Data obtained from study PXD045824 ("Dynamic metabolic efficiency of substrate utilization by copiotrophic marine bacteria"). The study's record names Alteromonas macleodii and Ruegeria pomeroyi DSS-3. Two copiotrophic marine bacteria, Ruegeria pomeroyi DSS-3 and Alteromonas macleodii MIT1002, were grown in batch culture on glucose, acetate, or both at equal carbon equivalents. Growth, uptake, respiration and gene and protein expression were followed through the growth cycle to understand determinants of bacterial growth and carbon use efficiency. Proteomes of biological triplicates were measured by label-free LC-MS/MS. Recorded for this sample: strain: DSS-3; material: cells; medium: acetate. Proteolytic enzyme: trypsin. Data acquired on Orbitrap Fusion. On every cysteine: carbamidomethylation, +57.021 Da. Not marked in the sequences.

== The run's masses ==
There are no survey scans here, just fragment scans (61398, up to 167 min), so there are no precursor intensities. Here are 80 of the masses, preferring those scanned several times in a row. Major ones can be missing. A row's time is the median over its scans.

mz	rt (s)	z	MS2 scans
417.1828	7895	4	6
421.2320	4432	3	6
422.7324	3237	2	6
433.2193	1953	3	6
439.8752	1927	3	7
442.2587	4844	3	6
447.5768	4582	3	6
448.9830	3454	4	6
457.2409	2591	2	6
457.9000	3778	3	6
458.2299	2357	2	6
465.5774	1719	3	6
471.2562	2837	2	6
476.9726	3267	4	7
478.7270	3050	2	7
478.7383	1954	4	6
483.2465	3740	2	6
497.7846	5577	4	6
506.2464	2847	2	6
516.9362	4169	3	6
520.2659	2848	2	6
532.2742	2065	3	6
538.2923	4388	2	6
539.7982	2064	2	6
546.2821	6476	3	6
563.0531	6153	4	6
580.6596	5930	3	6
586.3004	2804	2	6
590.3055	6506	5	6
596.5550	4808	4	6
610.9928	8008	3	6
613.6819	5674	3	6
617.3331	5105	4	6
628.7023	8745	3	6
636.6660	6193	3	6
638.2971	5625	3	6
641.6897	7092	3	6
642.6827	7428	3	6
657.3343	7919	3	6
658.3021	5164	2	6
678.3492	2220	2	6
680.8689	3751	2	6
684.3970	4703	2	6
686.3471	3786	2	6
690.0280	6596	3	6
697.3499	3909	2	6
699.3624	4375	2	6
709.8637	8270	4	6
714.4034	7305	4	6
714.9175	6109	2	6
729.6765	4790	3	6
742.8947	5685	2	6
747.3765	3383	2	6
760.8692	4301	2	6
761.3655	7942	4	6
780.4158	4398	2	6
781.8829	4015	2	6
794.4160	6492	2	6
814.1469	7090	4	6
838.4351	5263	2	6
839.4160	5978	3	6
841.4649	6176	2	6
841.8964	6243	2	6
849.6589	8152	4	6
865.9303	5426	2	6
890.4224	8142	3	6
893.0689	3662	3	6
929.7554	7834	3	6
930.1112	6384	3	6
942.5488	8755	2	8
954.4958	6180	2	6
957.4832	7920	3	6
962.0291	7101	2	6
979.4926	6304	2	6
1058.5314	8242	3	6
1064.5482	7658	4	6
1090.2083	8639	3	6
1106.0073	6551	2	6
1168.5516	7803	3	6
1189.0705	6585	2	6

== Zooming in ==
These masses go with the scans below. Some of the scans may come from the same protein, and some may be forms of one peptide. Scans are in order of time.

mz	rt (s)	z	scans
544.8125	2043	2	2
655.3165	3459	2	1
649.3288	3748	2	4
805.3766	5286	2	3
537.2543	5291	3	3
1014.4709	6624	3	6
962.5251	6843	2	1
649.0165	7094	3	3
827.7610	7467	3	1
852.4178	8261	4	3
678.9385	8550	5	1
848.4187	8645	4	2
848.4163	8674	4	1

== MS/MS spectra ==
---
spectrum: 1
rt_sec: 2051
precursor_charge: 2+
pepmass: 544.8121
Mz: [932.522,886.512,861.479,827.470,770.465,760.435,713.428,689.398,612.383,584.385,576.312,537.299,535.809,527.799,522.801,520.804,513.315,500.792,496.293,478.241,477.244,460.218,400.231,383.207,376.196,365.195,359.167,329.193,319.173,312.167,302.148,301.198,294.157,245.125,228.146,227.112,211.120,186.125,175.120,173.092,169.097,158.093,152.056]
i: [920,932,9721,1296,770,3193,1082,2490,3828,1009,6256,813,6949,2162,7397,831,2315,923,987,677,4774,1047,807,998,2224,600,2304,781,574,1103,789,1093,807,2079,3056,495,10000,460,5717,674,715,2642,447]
Putative peptide: ARTALVTGGSR
Confidence: 0.99
Could also be: none found
Protein: Acetoacetyl-CoA reductase (phbB, Q5LXA9)
Assigned peaks: y1 (175.12), y3 (319.17), y4 (376.20), y5 (477.24), y6 (576.31), y7 (689.40), y8 (760.44), y9 (861.48), b2 (228.15), b3 (329.19), b4 (400.23), b5 (513.32), b6 (612.38), b7 (713.43), b8 (770.47), b9 (827.47), y1-NH3 (158.09), y2-NH3 (245.13), y3-NH3 (302.15), y4-NH3 (359.17), y5-NH3 (460.22), b2-NH3 (211.12), b3-NH3 (312.17), b4-NH3 (383.21), b5-NH3 (496.29), a3 (301.20), a6 (584.39), p-H2O²⁺ (535.81), int(TA) (173.09)

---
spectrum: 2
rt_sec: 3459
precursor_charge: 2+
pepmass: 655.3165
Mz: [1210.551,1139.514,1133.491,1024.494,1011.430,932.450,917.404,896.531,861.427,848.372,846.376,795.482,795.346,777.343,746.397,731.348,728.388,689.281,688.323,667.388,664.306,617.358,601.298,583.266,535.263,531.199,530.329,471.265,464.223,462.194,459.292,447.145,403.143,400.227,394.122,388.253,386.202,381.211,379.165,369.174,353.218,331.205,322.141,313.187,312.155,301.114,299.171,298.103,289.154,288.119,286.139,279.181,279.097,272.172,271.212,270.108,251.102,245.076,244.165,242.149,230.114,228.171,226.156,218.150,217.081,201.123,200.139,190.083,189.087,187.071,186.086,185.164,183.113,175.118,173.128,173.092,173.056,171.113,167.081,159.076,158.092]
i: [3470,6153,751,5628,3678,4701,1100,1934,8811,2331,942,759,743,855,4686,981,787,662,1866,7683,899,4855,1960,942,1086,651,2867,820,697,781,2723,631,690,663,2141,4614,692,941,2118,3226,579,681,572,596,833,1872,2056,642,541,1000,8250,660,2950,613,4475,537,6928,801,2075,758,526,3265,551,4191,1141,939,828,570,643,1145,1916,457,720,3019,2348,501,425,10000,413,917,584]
Putative peptide: VADYDESAAGIAK
Confidence: 0.99
Could also be: none found
Protein: Acetoacetyl-CoA reductase (phbB, Q5LXA9)
Assigned peaks: y2 (218.15), y4 (388.25), y5 (459.29), y6 (530.33), y7 (617.36), y8 (746.40), y9 (861.43), y10 (1024.49), y11 (1139.51), y12 (1210.55), b2 (171.11), b3 (286.14), y2-H2O (200.14), y2-NH3 (201.12), y8-H2O (728.39), int(SA) (159.08), int(AD) (187.07), int(ES-CO) (189.09), int(ES) (217.08), int(SAA) (230.11), int(AGI) (242.15), int(DE) (245.08), int(DY-CO) (251.10), int(ESA-H2O) (270.11), int(DY) (279.10), int(ESA) (288.12), int(AAGI) (313.19), int(DYD) (394.12), int(DESA) (403.14)

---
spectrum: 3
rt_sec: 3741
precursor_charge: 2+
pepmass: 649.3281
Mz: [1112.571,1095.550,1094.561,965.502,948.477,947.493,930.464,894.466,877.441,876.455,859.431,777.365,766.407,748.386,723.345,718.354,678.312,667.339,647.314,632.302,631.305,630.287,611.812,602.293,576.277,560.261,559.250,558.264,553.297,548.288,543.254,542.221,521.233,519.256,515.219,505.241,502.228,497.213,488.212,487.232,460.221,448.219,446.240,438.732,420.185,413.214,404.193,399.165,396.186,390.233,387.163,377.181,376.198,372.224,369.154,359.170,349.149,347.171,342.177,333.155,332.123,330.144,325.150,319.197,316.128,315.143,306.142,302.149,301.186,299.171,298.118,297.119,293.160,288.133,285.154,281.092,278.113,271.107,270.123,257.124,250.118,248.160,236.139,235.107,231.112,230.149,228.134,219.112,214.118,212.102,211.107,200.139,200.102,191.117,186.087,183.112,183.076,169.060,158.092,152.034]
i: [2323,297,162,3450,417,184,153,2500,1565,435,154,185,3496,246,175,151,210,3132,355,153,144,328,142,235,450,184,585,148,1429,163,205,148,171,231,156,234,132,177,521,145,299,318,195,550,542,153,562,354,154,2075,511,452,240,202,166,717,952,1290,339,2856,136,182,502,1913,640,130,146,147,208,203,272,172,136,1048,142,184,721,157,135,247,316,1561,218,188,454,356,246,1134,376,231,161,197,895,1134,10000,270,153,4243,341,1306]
Putative peptide: GQFAQVNYAATK
Confidence: 0.99
Could also be: none found
Protein: Acetoacetyl-CoA reductase (phbB, Q5LXA9)
Assigned peaks: y2 (248.16), y3 (319.20), y4 (390.23), y5 (553.30), y6 (667.34), y7 (766.41), y8 (894.47), y9 (965.50), y10 (1112.57), b2 (186.09), b3 (333.16), b4 (404.19), y2-H2O (230.15), y3-H2O (301.19), y4-H2O (372.22), y8-H2O (876.46), y8-NH3 (877.44), y8-H2O²⁺ (438.73), y9-H2O (947.49), y9-NH3 (948.48), y10-H2O (1094.56), y10-NH3 (1095.55), y11-H2O²⁺ (611.81), b2-NH3 (169.06), b3-H2O (315.14), b3-NH3 (316.13), b4-NH3 (387.16), b5-NH3 (515.22), a2 (158.09), a4 (376.20), int(FA-CO) (191.12), int(AQ) (200.10), int(QV-CO) (200.14), int(VN) (214.12), int(FA) (219.11), int(QV) (228.13), int(YA) (235.11), int(NY-CO) (250.12), int(NY) (278.11), int(AQV) (299.17), int(YAA) (306.14), int(QVN) (342.18), int(QFA) (347.17), int(NYA) (349.15), int(VNY) (377.18), int(AQVN) (413.21), int(NYAA) (420.19), int(FAQV) (446.24), int(VNYA) (448.22), int(QVNY) (505.24)

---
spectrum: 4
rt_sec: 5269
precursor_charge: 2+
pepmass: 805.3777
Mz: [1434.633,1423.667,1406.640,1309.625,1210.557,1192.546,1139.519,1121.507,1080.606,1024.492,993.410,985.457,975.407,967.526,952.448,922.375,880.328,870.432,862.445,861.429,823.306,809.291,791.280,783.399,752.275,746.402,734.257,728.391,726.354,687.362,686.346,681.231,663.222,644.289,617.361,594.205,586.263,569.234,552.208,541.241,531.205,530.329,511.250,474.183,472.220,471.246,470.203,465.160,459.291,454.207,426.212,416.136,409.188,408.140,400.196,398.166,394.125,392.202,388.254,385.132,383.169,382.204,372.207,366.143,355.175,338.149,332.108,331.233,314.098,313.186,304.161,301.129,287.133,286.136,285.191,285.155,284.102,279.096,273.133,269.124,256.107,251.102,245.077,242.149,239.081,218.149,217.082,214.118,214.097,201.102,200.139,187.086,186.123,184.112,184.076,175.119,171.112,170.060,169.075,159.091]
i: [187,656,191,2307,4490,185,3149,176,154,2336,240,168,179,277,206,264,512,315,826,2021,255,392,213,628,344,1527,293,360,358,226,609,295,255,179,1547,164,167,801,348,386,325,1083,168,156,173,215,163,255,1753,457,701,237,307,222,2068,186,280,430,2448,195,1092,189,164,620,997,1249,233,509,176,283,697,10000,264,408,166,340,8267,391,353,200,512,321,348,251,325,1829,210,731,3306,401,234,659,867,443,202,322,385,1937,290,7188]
Relative to scan 2, this peptide measures about 300.12 Da heavier. Recurring here: that scan's y5, y6, y7, y8, y9, y10, y11 and y12. Shifted by that mass: that scan's b3 to 586.26 (b5 here).
Putative peptide: WNVADYDESAAGIAK
Confidence: 0.99
Could also be: none found
Protein: Acetoacetyl-CoA reductase (phbB, Q5LXA9)
Assigned peaks: y2 (218.15), y3 (331.23), y4 (388.25), y5 (459.29), y6 (530.33), y7 (617.36), y8 (746.40), y9 (861.43), y10 (1024.49), y11 (1139.52), y12 (1210.56), y13 (1309.63), y14 (1423.67), b2 (301.13), b3 (400.20), b5 (586.26), y2-H2O (200.14), y8-H2O (728.39), y11-H2O (1121.51), y12-H2O (1192.55), y14-NH3 (1406.64), b2-NH3 (284.10), b3-NH3 (383.17), b4-NH3 (454.21), b5-NH3 (569.23), a2 (273.13), int(VA) (171.11), int(NV-CO) (186.12), int(NV) (214.12), int(ES) (217.08), int(AGI) (242.15), int(DE) (245.08), int(DY-CO) (251.10), int(DY) (279.10), int(NVA) (285.16), int(SAAG) (287.13), int(AAGI) (313.19), int(DES-H2O) (314.10), int(DES) (332.11), int(DYD) (394.13), int(YDE) (408.14), int(ADYD) (465.16), W immonium (159.09)
Likely co-fragmented peptide: AALFGHEPEMESEDSPPGLDER, 3+, precursor 805.02. Ions: y1 (175.12), y2 (304.16), y6 (686.35), b7 (726.35), y7 (783.40), y8 (870.43), b9 (952.45), y9 (985.46)

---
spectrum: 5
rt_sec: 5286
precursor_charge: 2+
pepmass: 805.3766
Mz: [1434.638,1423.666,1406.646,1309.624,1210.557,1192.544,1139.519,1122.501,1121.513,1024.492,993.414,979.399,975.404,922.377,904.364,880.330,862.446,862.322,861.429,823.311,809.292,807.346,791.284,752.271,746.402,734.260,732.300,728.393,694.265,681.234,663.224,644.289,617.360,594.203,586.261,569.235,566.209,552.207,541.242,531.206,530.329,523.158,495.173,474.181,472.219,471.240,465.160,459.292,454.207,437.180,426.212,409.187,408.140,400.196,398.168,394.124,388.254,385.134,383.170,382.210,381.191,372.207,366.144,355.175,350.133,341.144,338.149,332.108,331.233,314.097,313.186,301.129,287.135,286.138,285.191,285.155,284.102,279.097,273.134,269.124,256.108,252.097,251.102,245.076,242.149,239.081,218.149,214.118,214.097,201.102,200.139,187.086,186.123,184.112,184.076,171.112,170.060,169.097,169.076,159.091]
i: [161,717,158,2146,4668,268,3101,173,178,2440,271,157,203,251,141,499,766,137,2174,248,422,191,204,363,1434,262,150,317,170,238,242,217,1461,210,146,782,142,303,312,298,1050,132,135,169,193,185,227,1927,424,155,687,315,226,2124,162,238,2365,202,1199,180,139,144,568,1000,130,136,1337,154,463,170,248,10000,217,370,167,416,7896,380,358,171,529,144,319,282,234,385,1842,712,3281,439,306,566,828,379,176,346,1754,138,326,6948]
Same precursor as scan 4 and at about the same time. Recurring here: that scan's y7, y8, y9, y10, y11, y12, y13 and y14.
Putative peptide: WNVADYDESAAGIAK
Confidence: 0.99
Could also be: none found
Protein: Acetoacetyl-CoA reductase (phbB, Q5LXA9)
Assigned peaks: y2 (218.15), y3 (331.23), y4 (388.25), y5 (459.29), y6 (530.33), y7 (617.36), y8 (746.40), y9 (861.43), y10 (1024.49), y11 (1139.52), y12 (1210.56), y13 (1309.62), y14 (1423.67), b2 (301.13), b3 (400.20), b5 (586.26), y2-H2O (200.14), y8-H2O (728.39), y11-H2O (1121.51), y11-NH3 (1122.50), y12-H2O (1192.54), y14-NH3 (1406.65), b2-NH3 (284.10), b3-NH3 (383.17), b4-NH3 (454.21), b5-NH3 (569.24), b6-NH3 (732.30), a2 (273.13), int(VA) (171.11), int(NV-CO) (186.12), int(NV) (214.12), int(AGI) (242.15), int(DE) (245.08), int(DY-CO) (251.10), int(DY) (279.10), int(NVA) (285.16), int(VAD) (286.14), int(SAAG) (287.14), int(AAGI) (313.19), int(DES-H2O) (314.10), int(DES) (332.11), int(ADY) (350.13), int(DYD) (394.12), int(YDE) (408.14), int(ADYD) (465.16), int(YDES) (495.17), W immonium (159.09)

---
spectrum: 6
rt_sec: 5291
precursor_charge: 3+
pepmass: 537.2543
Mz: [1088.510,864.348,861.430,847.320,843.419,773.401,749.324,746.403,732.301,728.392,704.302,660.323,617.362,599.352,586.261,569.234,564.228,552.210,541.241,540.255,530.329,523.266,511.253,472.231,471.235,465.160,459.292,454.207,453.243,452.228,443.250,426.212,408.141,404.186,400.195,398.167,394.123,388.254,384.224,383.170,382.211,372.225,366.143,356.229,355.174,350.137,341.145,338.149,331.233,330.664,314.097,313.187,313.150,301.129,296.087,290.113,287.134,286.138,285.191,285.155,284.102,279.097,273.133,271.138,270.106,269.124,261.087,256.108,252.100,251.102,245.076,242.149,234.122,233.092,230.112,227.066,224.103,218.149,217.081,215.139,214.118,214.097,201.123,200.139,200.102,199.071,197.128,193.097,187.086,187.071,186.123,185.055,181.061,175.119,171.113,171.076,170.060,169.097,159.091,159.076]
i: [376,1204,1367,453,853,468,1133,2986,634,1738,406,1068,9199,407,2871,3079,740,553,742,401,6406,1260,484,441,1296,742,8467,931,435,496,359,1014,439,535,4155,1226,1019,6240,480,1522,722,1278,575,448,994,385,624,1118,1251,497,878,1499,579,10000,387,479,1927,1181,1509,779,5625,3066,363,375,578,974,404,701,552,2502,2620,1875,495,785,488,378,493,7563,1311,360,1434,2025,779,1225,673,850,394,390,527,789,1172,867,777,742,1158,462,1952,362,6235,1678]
Same neutral mass as scan 4, in a different charge state and at about the same time. Shared peaks include that scan's y2, y3, y4, y5, y6, y7, y8 and y9.
Putative peptide: WNVADYDESAAGIAK
Confidence: 0.99
Could also be: none found
Protein: Acetoacetyl-CoA reductase (phbB, Q5LXA9)
Assigned peaks: y2 (218.15), y3 (331.23), y4 (388.25), y5 (459.29), y6 (530.33), y7 (617.36), y8 (746.40), y9 (861.43), b2 (301.13), b3 (400.20), b4 (471.24), b5 (586.26), b6 (749.32), b7 (864.35), y2-H2O (200.14), y2-NH3 (201.12), y7-H2O (599.35), y8-H2O (728.39), y9-H2O (843.42), b2-NH3 (284.10), b3-NH3 (383.17), b4-NH3 (454.21), b5-NH3 (569.23), b6-NH3 (732.30), b7-NH3 (847.32), a2 (273.13), int(SA) (159.08), int(VA) (171.11), int(NV-CO) (186.12), int(AD) (187.07), int(ES-H2O) (199.07), int(AAG) (200.10), int(NV) (214.12), int(ES) (217.08), int(DE-H2O) (227.07), int(SAA) (230.11), int(AGI) (242.15), int(DE) (245.08), int(DY-CO) (251.10), int(DY) (279.10), int(NVA) (285.16), int(VAD) (286.14), int(SAAG) (287.13), int(AAGI) (313.19), int(ADY) (350.14), int(DYD) (394.12), int(YDE) (408.14), int(ADYD) (465.16), W immonium (159.09)

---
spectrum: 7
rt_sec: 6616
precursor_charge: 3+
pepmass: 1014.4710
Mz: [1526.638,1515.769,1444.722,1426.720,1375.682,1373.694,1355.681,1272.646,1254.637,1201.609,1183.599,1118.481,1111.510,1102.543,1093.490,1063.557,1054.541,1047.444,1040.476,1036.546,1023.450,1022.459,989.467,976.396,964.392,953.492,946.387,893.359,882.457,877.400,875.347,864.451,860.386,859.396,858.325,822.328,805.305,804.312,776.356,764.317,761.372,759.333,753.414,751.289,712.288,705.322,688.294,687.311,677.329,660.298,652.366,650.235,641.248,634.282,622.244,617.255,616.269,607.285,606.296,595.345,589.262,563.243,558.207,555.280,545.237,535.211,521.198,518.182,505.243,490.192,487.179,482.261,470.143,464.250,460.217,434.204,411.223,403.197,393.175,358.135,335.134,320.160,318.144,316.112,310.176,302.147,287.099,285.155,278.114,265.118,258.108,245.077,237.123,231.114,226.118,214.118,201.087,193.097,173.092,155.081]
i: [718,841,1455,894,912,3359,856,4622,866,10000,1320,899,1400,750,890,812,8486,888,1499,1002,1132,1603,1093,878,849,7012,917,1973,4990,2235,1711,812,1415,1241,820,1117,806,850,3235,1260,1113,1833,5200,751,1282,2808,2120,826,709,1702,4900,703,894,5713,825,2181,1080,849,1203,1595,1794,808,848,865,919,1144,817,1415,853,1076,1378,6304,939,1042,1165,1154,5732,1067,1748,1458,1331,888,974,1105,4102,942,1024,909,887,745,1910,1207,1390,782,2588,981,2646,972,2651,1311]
Putative peptide: AEGYNVAATYAGNDEAATAFTAETGIATYK
Confidence: 0.99
Could also be: none found
Protein: Acetoacetyl-CoA reductase (phbB, Q5LXA9)
Assigned peaks: y2 (310.18), y3 (411.22), y4 (482.26), y5 (595.35), y6 (652.37), y7 (753.41), y8 (882.46), y9 (953.49), y10 (1054.54), y11 (1201.61), y12 (1272.65), y13 (1373.69), y14 (1444.72), y15 (1515.77), b2 (201.09), b3 (258.11), b5 (535.21), b6 (634.28), b7 (705.32), b8 (776.36), b9 (877.40), b10 (1040.48), b11 (1111.51), b15 (1526.64), y4-H2O (464.25), y8-H2O (864.45), y11-H2O (1183.60), y12-H2O (1254.64), y13-H2O (1355.68), y14-H2O (1426.72), b6-H2O (616.27), b6-NH3 (617.26), b7-H2O (687.31), b7-NH3 (688.29), b8-NH3 (759.33), b9-H2O (859.40), b10-H2O (1022.46), b10-NH3 (1023.45), b11-H2O (1093.49), a2 (173.09), a7 (677.33), int(NV) (214.12), int(TY-CO) (237.12), int(DE) (245.08), int(TY) (265.12), int(YN) (278.11), int(NVA) (285.16), int(GND) (287.10), int(DEA) (316.11), int(TAF) (320.16), int(GYN) (335.13), int(AGND) (358.14), int(TYAG) (393.18), int(GYNV) (434.20)

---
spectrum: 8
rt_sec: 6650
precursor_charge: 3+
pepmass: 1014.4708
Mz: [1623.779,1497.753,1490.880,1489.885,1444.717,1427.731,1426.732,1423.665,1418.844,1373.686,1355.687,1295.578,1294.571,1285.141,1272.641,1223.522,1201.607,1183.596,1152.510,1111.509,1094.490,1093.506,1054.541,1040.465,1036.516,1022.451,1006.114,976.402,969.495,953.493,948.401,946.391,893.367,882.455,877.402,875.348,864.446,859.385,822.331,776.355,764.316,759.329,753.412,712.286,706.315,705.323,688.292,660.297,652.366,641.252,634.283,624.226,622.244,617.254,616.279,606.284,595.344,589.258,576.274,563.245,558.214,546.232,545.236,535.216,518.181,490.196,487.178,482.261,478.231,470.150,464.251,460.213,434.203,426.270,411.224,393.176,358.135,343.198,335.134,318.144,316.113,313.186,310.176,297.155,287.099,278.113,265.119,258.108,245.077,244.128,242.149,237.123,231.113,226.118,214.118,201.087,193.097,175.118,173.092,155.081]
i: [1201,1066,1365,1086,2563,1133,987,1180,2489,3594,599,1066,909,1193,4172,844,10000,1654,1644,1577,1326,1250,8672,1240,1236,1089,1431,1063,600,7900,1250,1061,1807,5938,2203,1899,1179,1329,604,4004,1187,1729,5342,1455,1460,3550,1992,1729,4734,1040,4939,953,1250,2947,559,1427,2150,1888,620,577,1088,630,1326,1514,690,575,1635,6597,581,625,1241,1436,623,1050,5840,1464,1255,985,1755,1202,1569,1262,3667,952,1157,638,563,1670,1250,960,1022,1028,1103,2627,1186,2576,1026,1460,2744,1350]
The same precursor as scan 7. The peaks in common include that scan's y6, y7, y8, y9, y10, y11, y12 and y13.
Putative peptide: AEGYNVAATYAGNDEAATAFTAETGIATYK
Confidence: 0.99
Could also be: none found
Protein: Acetoacetyl-CoA reductase (phbB, Q5LXA9)
Assigned peaks: y2 (310.18), y3 (411.22), y4 (482.26), y5 (595.34), y6 (652.37), y7 (753.41), y8 (882.46), y9 (953.49), y10 (1054.54), y11 (1201.61), y12 (1272.64), y13 (1373.69), b2 (201.09), b3 (258.11), b5 (535.22), b6 (634.28), b7 (705.32), b8 (776.36), b9 (877.40), b10 (1040.47), b11 (1111.51), y4-H2O (464.25), y8-H2O (864.45), y11-H2O (1183.60), y13-H2O (1355.69), y14-H2O (1426.73), y15-H2O (1497.75), b6-NH3 (617.25), b7-NH3 (688.29), b8-NH3 (759.33), b10-H2O (1022.45), a2 (173.09), a6 (606.28), int(NV) (214.12), int(AAT-H2O) (226.12), int(TY-CO) (237.12), int(VAA) (242.15), int(AAT) (244.13), int(DE) (245.08), int(TY) (265.12), int(YN) (278.11), int(GND) (287.10), int(DEA) (316.11), int(GYN) (335.13), int(VAAT) (343.20), int(AGND) (358.14), int(TYAG) (393.18), int(GYNV) (434.20), y14-H2O+i (1427.73)

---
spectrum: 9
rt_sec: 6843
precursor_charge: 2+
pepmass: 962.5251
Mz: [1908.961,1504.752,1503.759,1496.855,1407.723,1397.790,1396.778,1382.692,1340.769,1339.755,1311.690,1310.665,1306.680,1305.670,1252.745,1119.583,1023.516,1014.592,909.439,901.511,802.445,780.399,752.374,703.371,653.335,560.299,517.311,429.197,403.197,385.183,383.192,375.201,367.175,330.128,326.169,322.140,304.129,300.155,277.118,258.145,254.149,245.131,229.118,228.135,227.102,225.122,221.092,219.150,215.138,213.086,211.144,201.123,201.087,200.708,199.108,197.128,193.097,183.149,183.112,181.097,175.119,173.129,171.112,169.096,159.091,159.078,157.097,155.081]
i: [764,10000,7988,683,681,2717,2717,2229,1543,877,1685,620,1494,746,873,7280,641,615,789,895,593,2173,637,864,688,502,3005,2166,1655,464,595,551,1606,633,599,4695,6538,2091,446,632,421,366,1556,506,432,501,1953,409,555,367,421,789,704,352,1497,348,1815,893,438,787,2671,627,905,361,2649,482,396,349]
Putative peptide: VEAEVGPIDIVVAN[Deamidated]AGITR
Confidence: 0.98
Could also be: none found
Protein: Acetoacetyl-CoA reductase (phbB, Q5LXA9)
Assigned peaks: y1 (175.12), y5 (517.31), y7 (703.37), y8 (802.45), y9 (901.51), y10 (1014.59), y13 (1339.76), y14 (1396.78), b2 (229.12), b3 (300.16), b4 (429.20), b14 (1407.72), a2 (201.12), int(VGP) (254.15), int(PID) (326.17), int(EAE) (330.13), int(EVGP) (383.19), y14+i (1397.79)

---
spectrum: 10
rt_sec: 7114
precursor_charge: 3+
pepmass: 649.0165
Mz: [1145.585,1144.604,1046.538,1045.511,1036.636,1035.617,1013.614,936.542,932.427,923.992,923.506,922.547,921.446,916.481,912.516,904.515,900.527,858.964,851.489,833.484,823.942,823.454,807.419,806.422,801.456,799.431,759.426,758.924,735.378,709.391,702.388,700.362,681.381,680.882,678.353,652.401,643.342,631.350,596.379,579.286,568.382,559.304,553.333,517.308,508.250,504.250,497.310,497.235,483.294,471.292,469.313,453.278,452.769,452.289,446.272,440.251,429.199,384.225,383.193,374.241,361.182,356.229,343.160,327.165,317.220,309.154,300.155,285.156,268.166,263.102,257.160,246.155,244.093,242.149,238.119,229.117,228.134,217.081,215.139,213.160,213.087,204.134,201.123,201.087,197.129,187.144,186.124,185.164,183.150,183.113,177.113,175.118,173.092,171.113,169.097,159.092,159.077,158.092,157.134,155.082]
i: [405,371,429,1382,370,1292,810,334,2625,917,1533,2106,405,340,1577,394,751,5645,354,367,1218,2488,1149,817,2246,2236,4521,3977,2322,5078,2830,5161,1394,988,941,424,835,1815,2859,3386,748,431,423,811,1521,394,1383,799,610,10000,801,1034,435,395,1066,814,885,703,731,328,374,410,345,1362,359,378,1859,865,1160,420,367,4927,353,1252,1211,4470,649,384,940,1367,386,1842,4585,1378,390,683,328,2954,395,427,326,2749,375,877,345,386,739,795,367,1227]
Compared with scan 9, the neutral mass is about 20.99 Da heavier. The peaks in common include that scan's b2, b3, b4, y1 and y5.
Putative peptide: VEAEVGPIDIVVANAGITR, carrying a sodium ion in place of a proton (+21.982 Da) at an undetermined site
Confidence: 0.90
Could also be: none found
Protein: Acetoacetyl-CoA reductase (phbB, Q5LXA9)
Assigned peaks: y1 (175.12), y4 (446.27), y5 (517.31), y6 (631.35), y7 (702.39), y8 (801.46), y9 (900.53), y10 (1013.61), y13²⁺ (680.88), y14²⁺ (709.39), y15²⁺ (758.92), y16²⁺ (823.45), y17²⁺ (858.96), b2 (229.12), b3 (300.16), b4 (429.20), b9 (932.43), b10 (1045.51), y1-NH3 (158.09), y3-H2O²⁺ (186.12), a2 (201.12), p-NH3³⁺ (643.34), int(AGI) (242.15), int(GPI) (268.17), int(VAN) (285.16), int(EVGP) (383.19), int(VVAN) (384.23), y13²⁺+i (681.38), y15²⁺+i (759.43)

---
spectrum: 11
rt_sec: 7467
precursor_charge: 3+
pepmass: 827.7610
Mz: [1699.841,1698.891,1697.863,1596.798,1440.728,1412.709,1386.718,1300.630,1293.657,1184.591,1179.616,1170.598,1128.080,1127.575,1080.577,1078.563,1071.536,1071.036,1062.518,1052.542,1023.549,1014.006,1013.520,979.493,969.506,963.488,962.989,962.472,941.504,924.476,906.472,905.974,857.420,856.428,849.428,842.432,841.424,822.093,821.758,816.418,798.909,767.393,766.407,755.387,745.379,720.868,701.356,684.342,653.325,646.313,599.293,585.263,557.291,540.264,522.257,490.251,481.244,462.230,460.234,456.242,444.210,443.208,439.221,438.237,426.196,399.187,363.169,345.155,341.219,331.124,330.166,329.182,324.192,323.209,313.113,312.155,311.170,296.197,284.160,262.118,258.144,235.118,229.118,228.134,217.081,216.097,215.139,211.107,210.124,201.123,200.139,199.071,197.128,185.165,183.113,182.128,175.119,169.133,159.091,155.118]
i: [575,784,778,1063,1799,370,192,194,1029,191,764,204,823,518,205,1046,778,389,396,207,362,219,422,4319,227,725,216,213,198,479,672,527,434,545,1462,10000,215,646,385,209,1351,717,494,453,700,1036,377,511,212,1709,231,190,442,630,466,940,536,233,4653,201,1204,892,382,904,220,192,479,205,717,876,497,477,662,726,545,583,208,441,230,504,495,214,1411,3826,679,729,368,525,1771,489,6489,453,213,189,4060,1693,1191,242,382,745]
Putative peptide: QVIDTNLTGVFNTVHPVWPGMR
Confidence: 0.99
Could also be: none found
Protein: Acetoacetyl-CoA reductase (phbB, Q5LXA9)
Assigned peaks: y1 (175.12), y4 (460.23), y5 (646.31), y6 (745.38), y7 (842.43), y8 (979.49), y8²⁺ (490.25), y9 (1078.56), y10 (1179.62), y11 (1293.66), y12 (1440.73), y12²⁺ (720.87), y14 (1596.80), y14²⁺ (798.91), y15 (1697.86), y15²⁺ (849.43), y16²⁺ (905.97), y17²⁺ (962.99), y18²⁺ (1013.52), y19²⁺ (1071.04), y20²⁺ (1127.58), b2 (228.13), b3 (341.22), b4 (456.24), b5 (557.29), y4-NH3 (443.21), y8-NH3 (962.47), y19-NH3²⁺ (1062.52), b2-H2O (210.12), b2-NH3 (211.11), b3-H2O (323.21), b3-NH3 (324.19), b4-H2O (438.24), b4-NH3 (439.22), b5-NH3 (540.26), b6-H2O (653.33), b7-H2O (766.41), b7-NH3 (767.39), b9-H2O (924.48), b10-H2O (1023.55), a2 (200.14), p-H2O³⁺ (821.76), p-NH3³⁺ (822.09), int(PV-CO) (169.13), int(TV-H2O) (183.11), int(PV) (197.13), int(DT-H2O) (199.07), int(TV) (201.12), int(LT) (215.14), int(TN) (216.10), int(DT) (217.08), int(ID) (229.12), int(HP) (235.12), int(TGV) (258.14), int(FN) (262.12), int(TNL-H2O) (311.17), int(IDT-H2O) (312.16), int(DTN-H2O) (313.11), int(TNL) (329.18), int(IDT) (330.17), int(DTN) (331.12), int(FNT-H2O) (345.16), int(FNT) (363.17), int(IDTN) (444.21), W immonium (159.09), y16²⁺+i (906.47), y19²⁺+i (1071.54), y20²⁺+i (1128.08)

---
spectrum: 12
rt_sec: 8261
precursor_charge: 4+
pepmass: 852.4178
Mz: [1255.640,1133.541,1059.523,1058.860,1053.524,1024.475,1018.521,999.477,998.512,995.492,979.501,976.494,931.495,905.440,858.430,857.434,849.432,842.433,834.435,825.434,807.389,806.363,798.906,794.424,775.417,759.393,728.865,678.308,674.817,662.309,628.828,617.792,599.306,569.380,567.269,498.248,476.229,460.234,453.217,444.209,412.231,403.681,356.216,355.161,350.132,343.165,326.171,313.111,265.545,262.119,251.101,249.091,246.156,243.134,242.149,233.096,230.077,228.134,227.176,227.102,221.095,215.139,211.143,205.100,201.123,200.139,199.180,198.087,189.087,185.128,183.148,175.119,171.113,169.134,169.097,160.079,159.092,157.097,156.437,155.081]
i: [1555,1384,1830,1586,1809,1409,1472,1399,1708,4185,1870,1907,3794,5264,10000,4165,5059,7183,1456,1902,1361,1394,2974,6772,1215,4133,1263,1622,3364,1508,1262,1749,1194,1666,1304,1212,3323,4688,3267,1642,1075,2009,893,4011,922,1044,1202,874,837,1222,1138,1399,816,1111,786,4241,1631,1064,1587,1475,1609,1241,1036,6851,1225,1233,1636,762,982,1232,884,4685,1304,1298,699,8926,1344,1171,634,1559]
Putative peptide: MTPEQWHQVIDTNLTGVFNTVHPVWPGM[Oxidation]R
Confidence: 0.85
Could also be: something unlisted 0.15
Protein: Acetoacetyl-CoA reductase (phbB, Q5LXA9)
Assigned peaks: y1 (175.12), y4 (476.23), y5 (662.31), y7 (858.43), y8 (995.49), y8²⁺ (498.25), y12²⁺ (728.87), y15²⁺ (857.43), y27³⁺ (1058.86), b2 (233.10), y4-CH4SO (412.23), y8-CH4SO (931.50), y15-CH4SO²⁺ (825.43), a2 (205.10), int(PEQ) (355.16), int(IDTN) (444.21), int(PEQWHQ) (806.36), W immonium (159.09)

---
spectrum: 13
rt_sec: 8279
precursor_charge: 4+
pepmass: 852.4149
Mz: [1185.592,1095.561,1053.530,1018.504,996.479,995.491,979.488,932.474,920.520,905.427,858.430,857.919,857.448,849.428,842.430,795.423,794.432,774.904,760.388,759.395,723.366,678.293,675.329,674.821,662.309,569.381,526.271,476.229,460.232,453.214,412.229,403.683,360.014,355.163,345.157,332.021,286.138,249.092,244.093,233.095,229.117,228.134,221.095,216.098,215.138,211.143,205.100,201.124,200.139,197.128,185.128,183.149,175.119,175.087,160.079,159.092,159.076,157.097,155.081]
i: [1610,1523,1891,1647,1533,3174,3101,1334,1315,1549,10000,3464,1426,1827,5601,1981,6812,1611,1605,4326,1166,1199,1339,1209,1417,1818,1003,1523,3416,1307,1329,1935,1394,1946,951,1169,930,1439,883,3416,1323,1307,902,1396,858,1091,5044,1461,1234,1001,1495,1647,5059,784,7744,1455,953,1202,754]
The same precursor as scan 12 and at about the same time. The peaks in common include scan 12's b2, y1, y4, y5, y7 and y8.
Putative peptide: MTPEQWHQVIDTNLTGVFNTVHPVWPGM[Oxidation]R
Confidence: 0.55
Could also be: something unlisted 0.45
Protein: Acetoacetyl-CoA reductase (phbB, Q5LXA9), if the peptide is right
Assigned peaks: y1 (175.12), y4 (476.23), y5 (662.31), y7 (858.43), y8 (995.49), b2 (233.10), y4-CH4SO (412.23), y7-CH4SO (794.43), a2 (205.10), int(PEQ) (355.16), W immonium (159.09)

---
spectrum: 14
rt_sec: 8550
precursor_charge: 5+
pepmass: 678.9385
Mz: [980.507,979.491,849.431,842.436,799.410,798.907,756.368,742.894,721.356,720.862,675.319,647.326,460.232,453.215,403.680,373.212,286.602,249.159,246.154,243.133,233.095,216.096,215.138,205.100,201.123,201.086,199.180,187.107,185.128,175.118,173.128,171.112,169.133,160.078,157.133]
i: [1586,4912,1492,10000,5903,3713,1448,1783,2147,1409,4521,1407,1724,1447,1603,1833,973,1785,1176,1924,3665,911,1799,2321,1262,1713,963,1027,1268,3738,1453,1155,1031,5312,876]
Compared with scan 12, this peptide measures about 15.99 Da lighter. The peaks in common include scan 12's b2 and y1. Shifted by that mass, divided by the ion's charge: that scan's y4 to 460.23, y7 to 842.44, y8 to 979.49, y12²⁺ to 720.86, y15²⁺ to 849.43.
Putative peptide: MTPEQWHQVIDTNLTGVFNTVHPVWPGMR
Confidence: 0.90
Could also be: none found
Protein: Acetoacetyl-CoA reductase (phbB, Q5LXA9)
Assigned peaks: y1 (175.12), y4 (460.23), y7 (842.44), y8 (979.49), y11²⁺ (647.33), y12²⁺ (720.86), y14²⁺ (798.91), y15²⁺ (849.43), b2 (233.10), a2 (205.10), int(TV-CO) (173.13), int(TV) (201.12), int(LT) (215.14), int(TN) (216.10), y14²⁺+i (799.41)

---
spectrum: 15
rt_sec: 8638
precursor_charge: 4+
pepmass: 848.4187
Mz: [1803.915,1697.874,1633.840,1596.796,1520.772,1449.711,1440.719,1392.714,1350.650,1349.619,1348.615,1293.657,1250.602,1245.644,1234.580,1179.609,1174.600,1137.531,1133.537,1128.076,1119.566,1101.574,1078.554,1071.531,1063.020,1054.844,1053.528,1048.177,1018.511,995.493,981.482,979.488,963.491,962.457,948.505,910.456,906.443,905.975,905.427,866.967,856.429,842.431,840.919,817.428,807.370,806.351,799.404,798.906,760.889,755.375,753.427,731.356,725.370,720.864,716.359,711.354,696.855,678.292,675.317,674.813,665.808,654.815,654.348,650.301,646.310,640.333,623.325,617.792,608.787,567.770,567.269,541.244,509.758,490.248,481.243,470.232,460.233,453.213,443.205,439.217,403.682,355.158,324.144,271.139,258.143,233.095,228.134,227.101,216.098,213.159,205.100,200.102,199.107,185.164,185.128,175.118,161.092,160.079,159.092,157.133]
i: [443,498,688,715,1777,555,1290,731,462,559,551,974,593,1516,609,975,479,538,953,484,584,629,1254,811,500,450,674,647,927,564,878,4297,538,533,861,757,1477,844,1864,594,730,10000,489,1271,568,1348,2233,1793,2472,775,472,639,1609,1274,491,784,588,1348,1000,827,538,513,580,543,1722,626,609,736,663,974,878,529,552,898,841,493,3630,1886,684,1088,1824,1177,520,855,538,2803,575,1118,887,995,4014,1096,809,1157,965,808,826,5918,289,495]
The same neutral mass as scan 14, at another charge. Shared peaks include scan 14's b2, y1, y4, y7, y8, y12²⁺ and y14²⁺.
Putative peptide: MTPEQWHQVIDTNLTGVFNTVHPVWPGMR
Confidence: 0.99
Could also be: none found
Protein: Acetoacetyl-CoA reductase (phbB, Q5LXA9)
Assigned peaks: y1 (175.12), y4 (460.23), y5 (646.31), y7 (842.43), y8 (979.49), y8²⁺ (490.25), y9 (1078.55), y10 (1179.61), y11 (1293.66), y12 (1440.72), y12²⁺ (720.86), y14 (1596.80), y14²⁺ (798.91), y15 (1697.87), y16²⁺ (905.98), y27³⁺ (1053.53), b2 (233.10), b9 (1137.53), b10 (1250.60), y4-NH3 (443.21), y8-NH3 (962.46), y15-NH3²⁺ (840.92), b11-NH3 (1348.62), b11-NH3²⁺ (674.81), a2 (205.10), int(TGV) (258.14), int(PEQ) (355.16), int(PEQW) (541.24), W immonium (159.09), b11-NH3²⁺+i (675.32), y14²⁺+i (799.40), b11-NH3+i (1349.62)

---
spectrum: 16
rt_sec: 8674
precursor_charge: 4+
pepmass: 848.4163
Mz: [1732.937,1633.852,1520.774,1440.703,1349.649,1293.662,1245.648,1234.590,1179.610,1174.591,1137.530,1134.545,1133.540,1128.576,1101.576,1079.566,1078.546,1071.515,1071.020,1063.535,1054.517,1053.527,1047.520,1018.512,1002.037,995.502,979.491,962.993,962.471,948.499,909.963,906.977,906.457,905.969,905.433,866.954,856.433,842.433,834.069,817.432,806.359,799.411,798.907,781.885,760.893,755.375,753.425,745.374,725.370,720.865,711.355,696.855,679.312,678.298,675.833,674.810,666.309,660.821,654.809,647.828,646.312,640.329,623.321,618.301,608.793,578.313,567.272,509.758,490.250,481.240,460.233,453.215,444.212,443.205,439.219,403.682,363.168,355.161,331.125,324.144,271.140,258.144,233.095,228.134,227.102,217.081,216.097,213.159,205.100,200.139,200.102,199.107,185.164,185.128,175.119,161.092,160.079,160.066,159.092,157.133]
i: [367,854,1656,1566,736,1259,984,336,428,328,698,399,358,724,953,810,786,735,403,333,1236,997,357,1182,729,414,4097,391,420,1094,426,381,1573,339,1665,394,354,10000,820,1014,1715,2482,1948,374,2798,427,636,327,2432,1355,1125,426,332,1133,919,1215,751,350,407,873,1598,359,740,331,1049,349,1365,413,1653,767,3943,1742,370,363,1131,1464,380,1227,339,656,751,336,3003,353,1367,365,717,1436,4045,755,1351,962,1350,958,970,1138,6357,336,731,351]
Same precursor as scan 15. Shared peaks include that scan's y9, y10, y11, y12, y12²⁺, y14²⁺, y16²⁺ and y27³⁺.
Putative peptide: MTPEQWHQVIDTNLTGVFNTVHPVWPGMR
Confidence: 0.99
Could also be: none found
Protein: Acetoacetyl-CoA reductase (phbB, Q5LXA9)
Assigned peaks: y1 (175.12), y4 (460.23), y5 (646.31), y6 (745.37), y7 (842.43), y8 (979.49), y8²⁺ (490.25), y9 (1078.55), y10 (1179.61), y11 (1293.66), y12 (1440.70), y12²⁺ (720.87), y14²⁺ (798.91), y16²⁺ (905.97), y17²⁺ (962.99), y19²⁺ (1071.02), y27³⁺ (1053.53), b2 (233.10), y4-NH3 (443.21), y8-NH3 (962.47), b11-NH3²⁺ (674.81), a2 (205.10), int(TGV) (258.14), int(DTN) (331.13), int(PEQ) (355.16), int(FNT) (363.17), int(IDTN) (444.21), int(PEQWH) (678.30), int(PEQWHQ) (806.36), W immonium (159.09), y14²⁺+i (799.41), y19²⁺+i (1071.52)

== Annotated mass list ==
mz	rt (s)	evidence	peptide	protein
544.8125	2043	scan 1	ARTALVTGGSR	phbB
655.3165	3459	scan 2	VADYDESAAGIAK	phbB
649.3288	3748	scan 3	GQFAQVNYAATK	phbB
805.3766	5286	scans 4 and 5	WNVADYDESAAGIAK	phbB
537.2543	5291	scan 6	WNVADYDESAAGIAK	phbB
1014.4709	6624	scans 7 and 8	AEGYNVAATYAGNDEAATAFTAETGIATYK	phbB
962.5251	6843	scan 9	VEAEVGPIDIVVAN[Deamidated]AGITR	phbB
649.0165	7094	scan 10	VEAEVGPIDIVVANAGITR + a sodium ion in place of a proton (+21.982 Da) (site open)	phbB
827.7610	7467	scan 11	QVIDTNLTGVFNTVHPVWPGMR	phbB
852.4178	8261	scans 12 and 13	MTPEQWHQVIDTNLTGVFNTVHPVWPGM[Oxidation]R	phbB
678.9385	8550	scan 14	MTPEQWHQVIDTNLTGVFNTVHPVWPGMR	phbB
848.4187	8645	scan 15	MTPEQWHQVIDTNLTGVFNTVHPVWPGMR	phbB
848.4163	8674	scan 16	MTPEQWHQVIDTNLTGVFNTVHPVWPGMR	phbB

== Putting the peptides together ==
- Scans 1, 2, 3, 4, 5, 6, 7, 8, 9, 10, 11, 12, 14, 15 and 16: 8 peptides of Acetoacetyl-CoA reductase (phbB, Q5LXA9). These scans cover residues 2-12, 24-87, 94-122 and 140-151 of its 240 residues. Scan 13 may belong here too.